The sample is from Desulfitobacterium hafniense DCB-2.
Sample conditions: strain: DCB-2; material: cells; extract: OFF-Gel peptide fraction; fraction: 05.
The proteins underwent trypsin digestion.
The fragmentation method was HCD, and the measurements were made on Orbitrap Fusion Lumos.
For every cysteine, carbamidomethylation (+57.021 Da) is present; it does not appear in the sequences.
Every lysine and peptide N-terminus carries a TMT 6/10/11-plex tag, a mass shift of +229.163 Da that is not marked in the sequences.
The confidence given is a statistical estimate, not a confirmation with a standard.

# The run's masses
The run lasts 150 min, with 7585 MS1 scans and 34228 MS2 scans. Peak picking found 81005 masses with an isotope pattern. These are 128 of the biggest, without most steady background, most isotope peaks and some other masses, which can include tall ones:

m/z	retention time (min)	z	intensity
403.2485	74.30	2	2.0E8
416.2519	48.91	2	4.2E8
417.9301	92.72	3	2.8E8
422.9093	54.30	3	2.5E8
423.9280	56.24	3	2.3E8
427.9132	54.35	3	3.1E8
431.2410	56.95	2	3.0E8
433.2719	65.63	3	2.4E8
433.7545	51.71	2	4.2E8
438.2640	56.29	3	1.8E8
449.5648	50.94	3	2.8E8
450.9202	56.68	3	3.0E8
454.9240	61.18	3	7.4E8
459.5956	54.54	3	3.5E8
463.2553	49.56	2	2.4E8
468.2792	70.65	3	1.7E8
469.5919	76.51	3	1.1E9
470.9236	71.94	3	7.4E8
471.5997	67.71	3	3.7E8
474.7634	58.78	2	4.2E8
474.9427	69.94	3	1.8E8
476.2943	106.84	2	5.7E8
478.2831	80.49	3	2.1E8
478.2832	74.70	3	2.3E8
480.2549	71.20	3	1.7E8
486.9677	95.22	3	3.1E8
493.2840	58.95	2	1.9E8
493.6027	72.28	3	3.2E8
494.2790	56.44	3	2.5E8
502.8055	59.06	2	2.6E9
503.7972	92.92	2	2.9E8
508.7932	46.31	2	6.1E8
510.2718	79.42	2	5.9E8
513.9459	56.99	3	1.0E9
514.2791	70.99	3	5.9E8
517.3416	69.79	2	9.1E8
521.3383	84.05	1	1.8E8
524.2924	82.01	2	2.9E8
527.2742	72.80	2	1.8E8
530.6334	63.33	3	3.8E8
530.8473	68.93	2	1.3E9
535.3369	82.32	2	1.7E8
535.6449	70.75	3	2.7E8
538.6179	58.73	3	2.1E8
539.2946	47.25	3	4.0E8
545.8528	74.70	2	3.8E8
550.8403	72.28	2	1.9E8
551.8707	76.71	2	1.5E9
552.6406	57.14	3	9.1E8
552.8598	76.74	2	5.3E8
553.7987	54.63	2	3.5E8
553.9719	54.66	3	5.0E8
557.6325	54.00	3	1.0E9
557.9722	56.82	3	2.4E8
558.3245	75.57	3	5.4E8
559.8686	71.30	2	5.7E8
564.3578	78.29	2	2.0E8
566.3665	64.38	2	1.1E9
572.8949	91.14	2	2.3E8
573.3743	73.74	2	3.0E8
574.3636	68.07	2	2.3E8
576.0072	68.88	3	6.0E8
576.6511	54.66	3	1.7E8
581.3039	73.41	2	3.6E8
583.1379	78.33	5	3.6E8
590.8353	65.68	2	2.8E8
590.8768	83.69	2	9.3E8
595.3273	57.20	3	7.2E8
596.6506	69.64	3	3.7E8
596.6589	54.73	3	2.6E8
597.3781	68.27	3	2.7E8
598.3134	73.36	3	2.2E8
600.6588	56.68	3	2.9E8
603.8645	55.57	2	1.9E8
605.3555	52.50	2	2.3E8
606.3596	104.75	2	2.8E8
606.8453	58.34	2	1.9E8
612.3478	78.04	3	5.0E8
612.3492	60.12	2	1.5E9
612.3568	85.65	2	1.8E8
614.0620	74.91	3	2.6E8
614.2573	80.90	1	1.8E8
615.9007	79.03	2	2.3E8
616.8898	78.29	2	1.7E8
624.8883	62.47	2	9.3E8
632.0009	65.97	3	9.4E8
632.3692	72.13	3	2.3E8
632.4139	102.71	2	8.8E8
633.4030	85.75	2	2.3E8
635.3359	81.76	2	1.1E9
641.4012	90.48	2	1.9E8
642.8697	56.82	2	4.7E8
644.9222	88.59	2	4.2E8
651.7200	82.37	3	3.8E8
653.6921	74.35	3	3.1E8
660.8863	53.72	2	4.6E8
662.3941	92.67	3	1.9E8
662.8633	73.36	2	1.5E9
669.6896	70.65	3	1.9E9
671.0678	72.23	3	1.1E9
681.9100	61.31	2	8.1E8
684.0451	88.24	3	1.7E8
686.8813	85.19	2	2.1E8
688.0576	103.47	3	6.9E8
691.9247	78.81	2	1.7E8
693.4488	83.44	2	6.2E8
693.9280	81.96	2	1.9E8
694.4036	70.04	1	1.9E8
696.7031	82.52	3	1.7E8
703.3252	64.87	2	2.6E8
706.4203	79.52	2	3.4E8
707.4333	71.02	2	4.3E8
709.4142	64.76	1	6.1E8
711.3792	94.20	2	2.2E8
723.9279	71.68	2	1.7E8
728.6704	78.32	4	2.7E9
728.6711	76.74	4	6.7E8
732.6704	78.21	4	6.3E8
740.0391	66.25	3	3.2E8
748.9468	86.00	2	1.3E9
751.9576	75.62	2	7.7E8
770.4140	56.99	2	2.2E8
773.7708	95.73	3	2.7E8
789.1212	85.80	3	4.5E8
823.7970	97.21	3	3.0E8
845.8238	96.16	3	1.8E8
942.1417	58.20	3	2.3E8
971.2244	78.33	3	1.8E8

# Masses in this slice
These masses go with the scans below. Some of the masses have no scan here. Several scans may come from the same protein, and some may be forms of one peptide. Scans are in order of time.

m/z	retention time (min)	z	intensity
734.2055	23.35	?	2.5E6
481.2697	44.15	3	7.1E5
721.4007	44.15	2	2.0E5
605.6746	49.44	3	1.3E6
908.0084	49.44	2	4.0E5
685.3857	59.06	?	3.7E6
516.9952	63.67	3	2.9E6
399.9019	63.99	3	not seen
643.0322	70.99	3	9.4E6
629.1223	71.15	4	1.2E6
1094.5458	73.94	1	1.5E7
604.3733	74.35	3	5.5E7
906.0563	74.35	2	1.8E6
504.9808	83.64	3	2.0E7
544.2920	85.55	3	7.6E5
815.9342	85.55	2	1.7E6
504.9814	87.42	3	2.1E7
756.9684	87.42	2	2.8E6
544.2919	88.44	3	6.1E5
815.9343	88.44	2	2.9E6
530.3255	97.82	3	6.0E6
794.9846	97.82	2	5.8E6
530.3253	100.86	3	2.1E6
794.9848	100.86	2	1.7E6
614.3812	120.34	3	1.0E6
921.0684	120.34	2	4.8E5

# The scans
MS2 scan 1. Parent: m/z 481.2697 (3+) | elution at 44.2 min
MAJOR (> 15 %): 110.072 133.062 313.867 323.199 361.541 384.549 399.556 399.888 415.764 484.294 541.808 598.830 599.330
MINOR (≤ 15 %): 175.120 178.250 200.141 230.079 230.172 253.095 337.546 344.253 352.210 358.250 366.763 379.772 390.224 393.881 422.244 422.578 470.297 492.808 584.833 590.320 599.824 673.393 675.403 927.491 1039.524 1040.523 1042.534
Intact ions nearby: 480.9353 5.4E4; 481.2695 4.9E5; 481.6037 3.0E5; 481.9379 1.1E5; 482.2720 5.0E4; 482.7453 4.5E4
Leading candidate: QKDHDNLN
Confidence: 99%
Source protein: Peptidoglycan-binding LysM (Dhaf_2242, B8FSR2)
Peaks accounted for: 110.072 [Imm-H] | 133.062 [y1] | 230.079 [DN internal] | 230.172 [tag ion] | 253.095 [DH internal] | 358.250 [b2^2] | 415.764 [b3^2] | 484.294 [b4^2] | 541.808 [b5^2] | 590.320 [b6-NH3^2] | 598.830 [b6^2] | 599.330 [b6^2 M+1]

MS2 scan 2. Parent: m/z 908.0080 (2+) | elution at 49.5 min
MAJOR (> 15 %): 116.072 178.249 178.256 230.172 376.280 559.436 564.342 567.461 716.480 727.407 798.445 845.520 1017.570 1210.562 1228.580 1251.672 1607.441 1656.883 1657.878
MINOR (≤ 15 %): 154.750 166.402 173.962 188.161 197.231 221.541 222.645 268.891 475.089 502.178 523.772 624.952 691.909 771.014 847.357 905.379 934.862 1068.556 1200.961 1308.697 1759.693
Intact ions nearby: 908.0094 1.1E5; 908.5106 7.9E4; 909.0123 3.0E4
Leading candidate: KEEGDAYGMK
Confidence: 99%
Source protein: Peptidoglycan-binding LysM (Dhaf_2242, B8FSR2)
Peaks accounted for: 230.172 [tag ion] | 376.280 [y1] | 559.436 [a1] | 564.342 [y3] | 716.480 [b2] | 727.407 [y4] | 798.445 [y5] | 845.520 [b3] | 1017.570 [b5] | 1210.562 [y9-H2O] | 1228.580 [y9] | 1251.672 [b7] | 1308.697 [b8]

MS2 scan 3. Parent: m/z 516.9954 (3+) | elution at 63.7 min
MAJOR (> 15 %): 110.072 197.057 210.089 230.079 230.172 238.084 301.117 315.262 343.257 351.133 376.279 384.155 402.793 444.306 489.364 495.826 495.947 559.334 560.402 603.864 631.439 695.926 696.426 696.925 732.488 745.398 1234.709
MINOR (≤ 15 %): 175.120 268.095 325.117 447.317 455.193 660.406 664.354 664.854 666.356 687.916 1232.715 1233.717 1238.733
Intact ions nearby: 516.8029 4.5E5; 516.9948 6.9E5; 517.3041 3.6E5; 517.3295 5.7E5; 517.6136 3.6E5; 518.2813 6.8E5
Leading candidate: LTDADKAK
Confidence: 99%
Source protein: Peptidoglycan-binding LysM (Dhaf_2242, B8FSR2)
Peaks accounted for: 230.172 [tag ion] | 315.262 [a1] | 343.257 [b1] | 376.279 [y1] | 402.793 [y3^2] | 444.306 [b2] | 447.317 [y2] | 495.826 [y5^2] | 559.334 [b3] | 603.864 [y7^2] | 745.398 [b5]

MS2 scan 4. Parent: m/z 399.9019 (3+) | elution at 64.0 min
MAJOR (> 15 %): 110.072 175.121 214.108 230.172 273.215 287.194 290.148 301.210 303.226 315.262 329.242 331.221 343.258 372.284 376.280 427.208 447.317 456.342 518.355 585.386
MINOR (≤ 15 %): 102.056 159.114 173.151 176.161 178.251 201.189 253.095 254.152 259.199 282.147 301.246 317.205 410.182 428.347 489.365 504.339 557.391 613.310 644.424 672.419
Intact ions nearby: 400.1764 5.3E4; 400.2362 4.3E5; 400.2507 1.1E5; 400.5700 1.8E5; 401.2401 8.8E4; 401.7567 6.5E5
Leading candidate: ILESVHDR
Confidence: 99%
Source protein: Transcriptional regulator, Crp/Fnr family (Dhaf_1167, B8G111)
Peaks accounted for: 102.056 [Imm-E] | 110.072 [Imm-H] | 175.121 [y1] | 214.108 [y3^2] | 230.172 [tag ion] | 290.148 [y2] | 315.262 [a1] | 343.258 [b1] | 410.182 [y3-NH3] | 427.208 [y3] | 428.347 [a2] | 456.342 [b2] | 557.391 [a3] | 585.386 [b3] | 613.310 [y5] | 644.424 [a4] | 672.419 [b4]

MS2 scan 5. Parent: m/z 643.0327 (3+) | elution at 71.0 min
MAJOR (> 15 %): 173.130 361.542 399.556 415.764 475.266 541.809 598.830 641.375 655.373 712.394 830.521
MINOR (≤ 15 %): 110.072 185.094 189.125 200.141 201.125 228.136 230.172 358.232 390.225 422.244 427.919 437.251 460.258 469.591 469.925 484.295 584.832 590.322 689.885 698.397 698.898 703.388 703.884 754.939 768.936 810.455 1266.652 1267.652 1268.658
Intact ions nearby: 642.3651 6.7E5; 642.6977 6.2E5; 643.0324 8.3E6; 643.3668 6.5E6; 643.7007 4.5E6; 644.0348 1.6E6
Compared with scan 1, this peptide measures about 485.29 Da heavier. Shared peaks include that scan's b3^2, b4^2, b5^2 and b6^2.
Leading candidate: QKDHDNLNITTVA
Confidence: 99%
Source protein: Peptidoglycan-binding LysM (Dhaf_2242, B8FSR2)
Peaks accounted for: 110.072 [Imm-H] | 173.130 [TV-CO internal] | 189.125 [y2] | 200.141 [NL-CO internal] | 201.125 [TV internal] | 228.136 [NL internal] | 230.172 [tag ion] | 358.232 [b1] | 415.764 [b3^2] | 484.295 [b4^2] | 541.809 [b5^2] | 590.322 [b6-NH3^2] | 598.830 [b6^2] | 655.373 [b7^2] | 703.388 [b8-H2O^2] | 703.884 [b8-NH3^2] | 712.394 [b8^2] | 768.936 [b9^2] | 810.455 [b10-H2O^2] | 830.521 [b3]

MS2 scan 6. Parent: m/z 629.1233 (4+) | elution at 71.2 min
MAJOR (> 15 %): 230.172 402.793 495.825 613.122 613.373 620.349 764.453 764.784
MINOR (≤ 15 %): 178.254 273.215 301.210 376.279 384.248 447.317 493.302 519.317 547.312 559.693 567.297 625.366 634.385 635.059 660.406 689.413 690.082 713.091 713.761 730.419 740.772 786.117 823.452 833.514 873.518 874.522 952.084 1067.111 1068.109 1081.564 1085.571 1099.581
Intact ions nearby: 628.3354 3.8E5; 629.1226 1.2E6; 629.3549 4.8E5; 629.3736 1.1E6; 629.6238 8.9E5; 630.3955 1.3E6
Relative to scan 3, the neutral mass is about 964.50 Da heavier. The peaks in common include scan 3's y1, y2, y3^2 and y5^2.
Leading candidate: M(ox)AYPEKLTDADKAK
Confidence: 99%
Source protein: Peptidoglycan-binding LysM (Dhaf_2242, B8FSR2)
Peaks accounted for: 230.172 [tag ion] | 376.279 [y1] | 384.248 [b2-CH4SO] | 402.793 [y3^2] | 447.317 [y2] | 495.825 [y5^2] | 547.312 [b3-CH4SO] | 559.693 [y9^3] | 613.122 [precursor-CH4SO^4] | 613.373 [precursor-CH4SO^4 M+1] | 635.059 [y11^3] | 660.406 [y8^2] | 689.413 [y12^3] | 713.091 [y13^3] | 952.084 [y11^2]

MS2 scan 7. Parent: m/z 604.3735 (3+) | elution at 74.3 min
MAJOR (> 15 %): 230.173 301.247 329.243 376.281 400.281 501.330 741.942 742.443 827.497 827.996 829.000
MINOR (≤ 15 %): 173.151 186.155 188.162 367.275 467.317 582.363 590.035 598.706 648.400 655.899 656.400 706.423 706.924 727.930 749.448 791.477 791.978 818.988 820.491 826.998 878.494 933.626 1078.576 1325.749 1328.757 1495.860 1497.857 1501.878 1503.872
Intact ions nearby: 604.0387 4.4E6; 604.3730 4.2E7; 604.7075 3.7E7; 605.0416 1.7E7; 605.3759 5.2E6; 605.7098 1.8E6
Leading candidate: VATFTEAEKK
Confidence: 99%
Source protein: Peptidoglycan-binding LysM (Dhaf_2242, B8FSR2)
Peaks accounted for: 230.173 [tag ion] | 301.247 [a1] | 329.243 [b1] | 367.275 [y2^2] | 376.281 [y1] | 400.281 [b2] | 467.317 [y4^2] | 501.330 [b3] | 582.363 [y6^2] | 648.400 [b4] | 655.899 [y7^2] | 656.400 [y7^2 M+1] | 706.423 [y8^2] | 706.924 [y8^2 M+1] | 741.942 [y9^2] | 742.443 [y9^2 M+1] | 749.448 [b5] | 878.494 [b6] | 933.626 [y4] | 1078.576 [b8]

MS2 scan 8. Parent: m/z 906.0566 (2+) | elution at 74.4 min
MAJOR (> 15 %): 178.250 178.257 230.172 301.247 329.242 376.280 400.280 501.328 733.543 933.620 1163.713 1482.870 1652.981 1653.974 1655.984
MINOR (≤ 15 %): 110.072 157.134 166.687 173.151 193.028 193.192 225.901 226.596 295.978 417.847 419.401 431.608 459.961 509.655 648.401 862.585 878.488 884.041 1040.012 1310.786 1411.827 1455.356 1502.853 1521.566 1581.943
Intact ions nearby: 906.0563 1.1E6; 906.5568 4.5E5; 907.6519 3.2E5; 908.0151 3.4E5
The same neutral mass as scan 7, at another charge and at about the same time. The peaks in common include scan 7's b1, b2, b3, b4, b6, y1 and y4.
Leading candidate: VATFTEAEKK
Confidence: 99%
Source protein: Peptidoglycan-binding LysM (Dhaf_2242, B8FSR2)
Peaks accounted for: 230.172 [tag ion] | 301.247 [a1] | 329.242 [b1] | 376.280 [y1] | 400.280 [b2] | 501.328 [b3] | 648.401 [b4] | 733.543 [y2] | 862.585 [y3] | 878.488 [b6] | 933.620 [y4] | 1163.713 [y6] | 1310.786 [y7] | 1411.827 [y8] | 1482.870 [y9]

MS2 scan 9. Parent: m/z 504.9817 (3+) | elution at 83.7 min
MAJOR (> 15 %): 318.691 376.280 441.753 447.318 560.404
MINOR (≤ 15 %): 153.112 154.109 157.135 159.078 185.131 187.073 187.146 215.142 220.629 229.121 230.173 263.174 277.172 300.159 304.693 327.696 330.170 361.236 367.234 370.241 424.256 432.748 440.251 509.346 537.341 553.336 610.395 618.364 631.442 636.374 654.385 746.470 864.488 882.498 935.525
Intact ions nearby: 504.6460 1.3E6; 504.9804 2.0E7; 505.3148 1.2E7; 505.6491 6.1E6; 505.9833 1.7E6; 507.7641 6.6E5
Leading candidate: H(ox)GLTIDALAK
Confidence: 55%
Source protein: Peptidoglycan-binding LysM (Dhaf_2242, B8FSR2), if the peptide is right
Peaks accounted for: 157.135 [AL-CO internal] | 159.078 [DA-CO internal] | 185.131 [AL internal] | 187.073 [DA internal] | 187.146 [LT-CO internal] | 215.142 [LT internal] | 220.629 [b2^2] | 229.121 [ID internal] | 230.173 [tag ion] | 277.172 [b3^2] | 300.159 [IDA internal] | 318.691 [b4-H2O^2] | 327.696 [b4^2] | 330.170 [TID internal] | 376.280 [y1] | 432.748 [b6-H2O^2] | 440.251 [b2] | 441.753 [b6^2] | 447.318 [y2] | 553.336 [b3] | 560.404 [y3] | 631.442 [y4] | 636.374 [b4-H2O] | 654.385 [b4] | 746.470 [y5] | 864.488 [b6-H2O] | 882.498 [b6] | 935.525 [b7-H2O]

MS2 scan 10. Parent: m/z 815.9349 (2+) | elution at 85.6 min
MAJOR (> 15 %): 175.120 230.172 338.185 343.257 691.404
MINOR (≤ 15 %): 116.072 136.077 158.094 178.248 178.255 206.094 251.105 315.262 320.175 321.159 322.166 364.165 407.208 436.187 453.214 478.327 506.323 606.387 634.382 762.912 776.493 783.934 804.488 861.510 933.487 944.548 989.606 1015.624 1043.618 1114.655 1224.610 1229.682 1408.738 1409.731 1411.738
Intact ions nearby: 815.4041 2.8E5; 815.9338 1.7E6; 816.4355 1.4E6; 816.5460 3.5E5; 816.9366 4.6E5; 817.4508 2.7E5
Leading candidate: LYQGIGM(ox)VAN(deam)YR
Confidence: 99%
Source protein: Peptidoglycan-binding LysM (Dhaf_2242, B8FSR2)
Peaks accounted for: 136.077 [Imm-Y] | 158.094 [y1-NH3] | 175.120 [y1] | 230.172 [tag ion] | 315.262 [a1] | 320.175 [y2-H2O] | 321.159 [y2-NH3] | 338.185 [y2] | 343.257 [b1] | 436.187 [y3-NH3] | 453.214 [y3] | 478.327 [a2] | 506.323 [b2] | 606.387 [a3] | 634.382 [b3] | 691.404 [b4] | 776.493 [a5] | 783.934 [precursor-CH4SO^2] | 804.488 [b5] | 861.510 [b6] | 933.487 [y9-CH4SO] | 944.548 [b7-CH4SO] | 1043.618 [b8-CH4SO] | 1114.655 [b9-CH4SO] | 1224.610 [y11-CH4SO] | 1229.682 [b10-CH4SO]

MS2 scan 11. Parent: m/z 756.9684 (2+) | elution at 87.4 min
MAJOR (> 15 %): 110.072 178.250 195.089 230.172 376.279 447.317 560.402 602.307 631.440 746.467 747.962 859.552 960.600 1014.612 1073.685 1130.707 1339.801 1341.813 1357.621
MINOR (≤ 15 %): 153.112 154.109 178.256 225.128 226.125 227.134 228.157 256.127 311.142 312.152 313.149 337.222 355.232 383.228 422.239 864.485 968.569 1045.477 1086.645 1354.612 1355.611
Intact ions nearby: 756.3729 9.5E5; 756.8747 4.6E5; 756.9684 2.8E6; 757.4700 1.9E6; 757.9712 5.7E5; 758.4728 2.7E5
Leading candidate: H(ox)GLTIDALAK
Confidence: 90%
Source protein: Peptidoglycan-binding LysM (Dhaf_2242, B8FSR2)
Peaks accounted for: 110.072 [Imm-H] | 230.172 [tag ion] | 355.232 [a1] | 376.279 [y1] | 383.228 [b1] | 422.239 [b2-H2O] | 447.317 [y2] | 560.402 [y3] | 631.440 [y4] | 746.467 [y5] | 747.962 [precursor-H2O^2] | 859.552 [y6] | 864.485 [b6-H2O] | 960.600 [y7] | 1073.685 [y8] | 1130.707 [y9]

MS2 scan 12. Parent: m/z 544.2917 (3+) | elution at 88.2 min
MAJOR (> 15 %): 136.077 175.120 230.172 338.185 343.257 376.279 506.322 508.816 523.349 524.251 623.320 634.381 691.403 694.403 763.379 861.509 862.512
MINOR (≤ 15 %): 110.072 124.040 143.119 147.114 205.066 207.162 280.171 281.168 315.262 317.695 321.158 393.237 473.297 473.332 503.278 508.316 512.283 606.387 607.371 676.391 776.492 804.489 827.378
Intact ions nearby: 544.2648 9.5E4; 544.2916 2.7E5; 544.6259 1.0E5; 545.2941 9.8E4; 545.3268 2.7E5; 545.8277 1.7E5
The same neutral mass as scan 10, in a different charge state, but 3 min later. Shared peaks include that scan's b1, b2, b3, b4, b5, b6, y1 and y2.
Leading candidate: LYQGIGM(ox)VAN(deam)YR
Confidence: 99%
Source protein: Peptidoglycan-binding LysM (Dhaf_2242, B8FSR2)
Peaks accounted for: 136.077 [Imm-Y] | 175.120 [y1] | 205.066 [GM(ox) internal] | 230.172 [tag ion] | 315.262 [a1] | 321.158 [y2-NH3] | 338.185 [y2] | 343.257 [b1] | 506.322 [b2] | 524.251 [y4] | 606.387 [a3] | 623.320 [y5] | 634.381 [b3] | 691.403 [b4] | 763.379 [y7-CH4SO] | 776.492 [a5] | 804.489 [b5] | 827.378 [y7] | 861.509 [b6] | 862.512 [b6 M+1]

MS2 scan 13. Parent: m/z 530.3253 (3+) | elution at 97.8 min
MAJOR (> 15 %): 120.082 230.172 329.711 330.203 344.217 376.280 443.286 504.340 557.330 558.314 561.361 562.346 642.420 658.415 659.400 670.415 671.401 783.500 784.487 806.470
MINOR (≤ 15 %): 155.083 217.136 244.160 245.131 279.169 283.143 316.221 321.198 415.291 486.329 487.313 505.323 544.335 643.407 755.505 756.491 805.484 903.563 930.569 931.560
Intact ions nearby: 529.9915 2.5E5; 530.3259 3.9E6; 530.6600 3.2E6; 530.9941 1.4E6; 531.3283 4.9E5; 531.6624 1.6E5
Leading candidate: NVNLIFPGQ(deam)K
Confidence: 55%
Competing matches: NVN(deam)LIFPGQK [15%]
Same sequence; the site is what is uncertain.
Source protein: Peptidoglycan-binding LysM (Dhaf_2242, B8FSR2), if the peptide is right
Fragments explained for the leading candidate: 120.082 [Imm-F] | 155.083 [PG internal] | 217.136 [FP-CO internal] | 230.172 [tag ion] | 245.131 [FP internal] | 316.221 [a1] | 330.203 [y4^2] | 344.217 [b1] | 376.280 [y1] | 415.291 [a2] | 443.286 [b2] | 487.313 [y2-H2O] | 505.323 [y2] | 544.335 [y3-H2O] | 557.330 [b3] | 562.346 [y3] | 642.420 [a4] | 659.400 [y4] | 670.415 [b4] | 755.505 [a5] | 783.500 [b5] | 806.470 [y5] | 930.569 [b6]

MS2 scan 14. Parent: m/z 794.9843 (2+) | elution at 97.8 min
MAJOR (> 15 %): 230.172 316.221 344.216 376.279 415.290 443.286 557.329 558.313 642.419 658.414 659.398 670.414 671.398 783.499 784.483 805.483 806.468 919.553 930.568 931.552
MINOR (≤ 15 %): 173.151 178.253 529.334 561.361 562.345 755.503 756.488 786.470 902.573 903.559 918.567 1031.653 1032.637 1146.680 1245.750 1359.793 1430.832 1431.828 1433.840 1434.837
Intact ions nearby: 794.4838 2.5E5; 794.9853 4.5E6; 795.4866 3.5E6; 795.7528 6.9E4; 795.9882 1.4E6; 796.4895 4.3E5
Leading candidate: NVNLIFPGQ(deam)K
Confidence: 75%
Competing matches: NVN(deam)LIFPGQK [15%]
Same sequence; the site is what is uncertain.
Source protein: Peptidoglycan-binding LysM (Dhaf_2242, B8FSR2)
Fragments explained for the leading candidate: 230.172 [tag ion] | 316.221 [a1] | 344.216 [b1] | 376.279 [y1] | 415.290 [a2] | 443.286 [b2] | 529.334 [a3] | 557.329 [b3] | 562.345 [y3] | 642.419 [a4] | 659.398 [y4] | 670.414 [b4] | 755.503 [a5] | 783.499 [b5] | 786.470 [precursor-NH3^2] | 806.468 [y5] | 902.573 [a6] | 919.553 [y6] | 930.568 [b6] | 1032.637 [y7] | 1146.680 [y8] | 1245.750 [y9]

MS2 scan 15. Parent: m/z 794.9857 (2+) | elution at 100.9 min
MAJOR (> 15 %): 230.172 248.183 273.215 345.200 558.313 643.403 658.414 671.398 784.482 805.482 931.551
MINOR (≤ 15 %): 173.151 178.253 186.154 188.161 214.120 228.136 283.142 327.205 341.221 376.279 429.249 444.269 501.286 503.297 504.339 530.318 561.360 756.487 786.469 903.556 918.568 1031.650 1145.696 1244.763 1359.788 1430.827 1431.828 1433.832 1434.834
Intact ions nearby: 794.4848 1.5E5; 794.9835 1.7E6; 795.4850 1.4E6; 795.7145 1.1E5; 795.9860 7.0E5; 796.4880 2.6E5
Leading candidate: N(deam)VNLIFPGQK
Confidence: 99%
Source protein: Peptidoglycan-binding LysM (Dhaf_2242, B8FSR2)
Peaks accounted for: 214.120 [VN internal] | 228.136 [NL internal] | 230.172 [tag ion] | 283.142 [PGQ internal] | 327.205 [VNL internal] | 341.221 [NLI internal] | 345.200 [b1] | 376.279 [y1] | 444.269 [b2] | 504.339 [y2] | 530.318 [a3] | 558.313 [b3] | 561.360 [y3] | 643.403 [a4] | 658.414 [y4] | 671.398 [b4] | 756.487 [a5] | 784.482 [b5] | 786.469 [precursor-NH3^2] | 805.482 [y5] | 903.556 [a6] | 918.568 [y6] | 931.551 [b6] | 1031.650 [y7] | 1145.696 [y8] | 1244.763 [y9]

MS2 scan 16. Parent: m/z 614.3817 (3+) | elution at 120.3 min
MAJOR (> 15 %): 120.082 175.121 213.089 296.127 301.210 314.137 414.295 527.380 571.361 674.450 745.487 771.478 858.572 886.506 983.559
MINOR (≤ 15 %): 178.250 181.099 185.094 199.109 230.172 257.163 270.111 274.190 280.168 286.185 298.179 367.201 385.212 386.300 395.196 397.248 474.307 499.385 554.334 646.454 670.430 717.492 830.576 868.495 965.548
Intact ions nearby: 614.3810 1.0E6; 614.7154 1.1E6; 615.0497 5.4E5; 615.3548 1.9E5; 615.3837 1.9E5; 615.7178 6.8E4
Leading candidate: AIIFALPDTVPTVVR
Confidence: 99%
Source protein: Trk system potassium uptake protein TrkA (Dhaf_2907, B8FYK7)
Peaks accounted for: 120.082 [Imm-F] | 175.121 [y1] | 181.099 [PT-H2O internal] | 185.094 [PD-CO internal] | 199.109 [PT internal] | 213.089 [PD internal] | 230.172 [tag ion] | 257.163 [y2-NH3] | 274.190 [y2] | 280.168 [TVP-H2O internal] | 286.185 [y5^2] | 296.127 [PDT-H2O internal] | 298.179 [TVP internal] | 301.210 [b1] | 314.137 [PDT internal] | 386.300 [a2] | 397.248 [VPTV internal] | 414.295 [b2] | 474.307 [y4] | 499.385 [a3] | 527.380 [b3] | 554.334 [y5-NH3] | 571.361 [y5] | 646.454 [a4] | 670.430 [y6] | 674.450 [b4] | 717.492 [a5] | 745.487 [b5] | 771.478 [y7] | 830.576 [a6] | 858.572 [b6] | 868.495 [y8-H2O] | 886.506 [y8] | 965.548 [y9-H2O] | 983.559 [y9]

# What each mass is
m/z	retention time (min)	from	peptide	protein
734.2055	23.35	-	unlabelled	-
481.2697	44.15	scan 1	QKDHDNLN	Peptidoglycan-binding LysM (B8FSR2)
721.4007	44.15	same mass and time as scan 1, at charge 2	QKDHDNLN	Peptidoglycan-binding LysM (B8FSR2)
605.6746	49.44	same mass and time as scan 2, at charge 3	KEEGDAYGMK	Peptidoglycan-binding LysM (B8FSR2)
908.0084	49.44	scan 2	KEEGDAYGMK	Peptidoglycan-binding LysM (B8FSR2)
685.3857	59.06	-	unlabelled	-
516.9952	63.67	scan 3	LTDADKAK	Peptidoglycan-binding LysM (B8FSR2)
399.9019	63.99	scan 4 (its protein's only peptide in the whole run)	ILESVHDR	Transcriptional regulator, Crp/Fnr family (B8G111) (rests on one peptide)
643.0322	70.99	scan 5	QKDHDNLNITTVA	Peptidoglycan-binding LysM (B8FSR2)
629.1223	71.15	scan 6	M(ox)AYPEKLTDADKAK	Peptidoglycan-binding LysM (B8FSR2)
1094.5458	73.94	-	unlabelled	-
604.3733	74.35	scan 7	VATFTEAEKK	Peptidoglycan-binding LysM (B8FSR2)
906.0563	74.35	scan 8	VATFTEAEKK	Peptidoglycan-binding LysM (B8FSR2)
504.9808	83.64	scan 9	H(ox)GLTIDALAK (uncertain)	Peptidoglycan-binding LysM (B8FSR2), if the peptide is right
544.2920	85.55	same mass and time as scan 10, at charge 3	LYQGIGM(ox)VAN(deam)YR	Peptidoglycan-binding LysM (B8FSR2)
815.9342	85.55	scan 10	LYQGIGM(ox)VAN(deam)YR	Peptidoglycan-binding LysM (B8FSR2)
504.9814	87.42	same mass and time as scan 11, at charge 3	H(ox)GLTIDALAK	Peptidoglycan-binding LysM (B8FSR2)
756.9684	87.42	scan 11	H(ox)GLTIDALAK	Peptidoglycan-binding LysM (B8FSR2)
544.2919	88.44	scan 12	LYQGIGM(ox)VAN(deam)YR	Peptidoglycan-binding LysM (B8FSR2)
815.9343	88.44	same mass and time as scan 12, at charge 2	LYQGIGM(ox)VAN(deam)YR	Peptidoglycan-binding LysM (B8FSR2)
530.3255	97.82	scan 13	NVNLIFPGQ(deam)K (uncertain)	Peptidoglycan-binding LysM (B8FSR2), if the peptide is right
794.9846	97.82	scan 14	NVNLIFPGQ(deam)K (site uncertain)	Peptidoglycan-binding LysM (B8FSR2)
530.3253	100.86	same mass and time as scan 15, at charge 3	N(deam)VNLIFPGQK	Peptidoglycan-binding LysM (B8FSR2)
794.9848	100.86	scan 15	N(deam)VNLIFPGQK	Peptidoglycan-binding LysM (B8FSR2)
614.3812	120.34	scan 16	AIIFALPDTVPTVVR	Trk system potassium uptake protein TrkA (B8FYK7)
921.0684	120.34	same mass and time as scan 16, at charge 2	AIIFALPDTVPTVVR	Trk system potassium uptake protein TrkA (B8FYK7)

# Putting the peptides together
- Scans 1, 2, 3, 5, 6, 7, 8, 10, 11, 12, 14 and 15: 9 peptides of Peptidoglycan-binding LysM (Dhaf_2242, B8FSR2). These scans cover residues 85-94, 101-110, 141-152, 158-170, 222-231 and 276-299 of its 334 residues. Scans 9 and 13 may belong here too.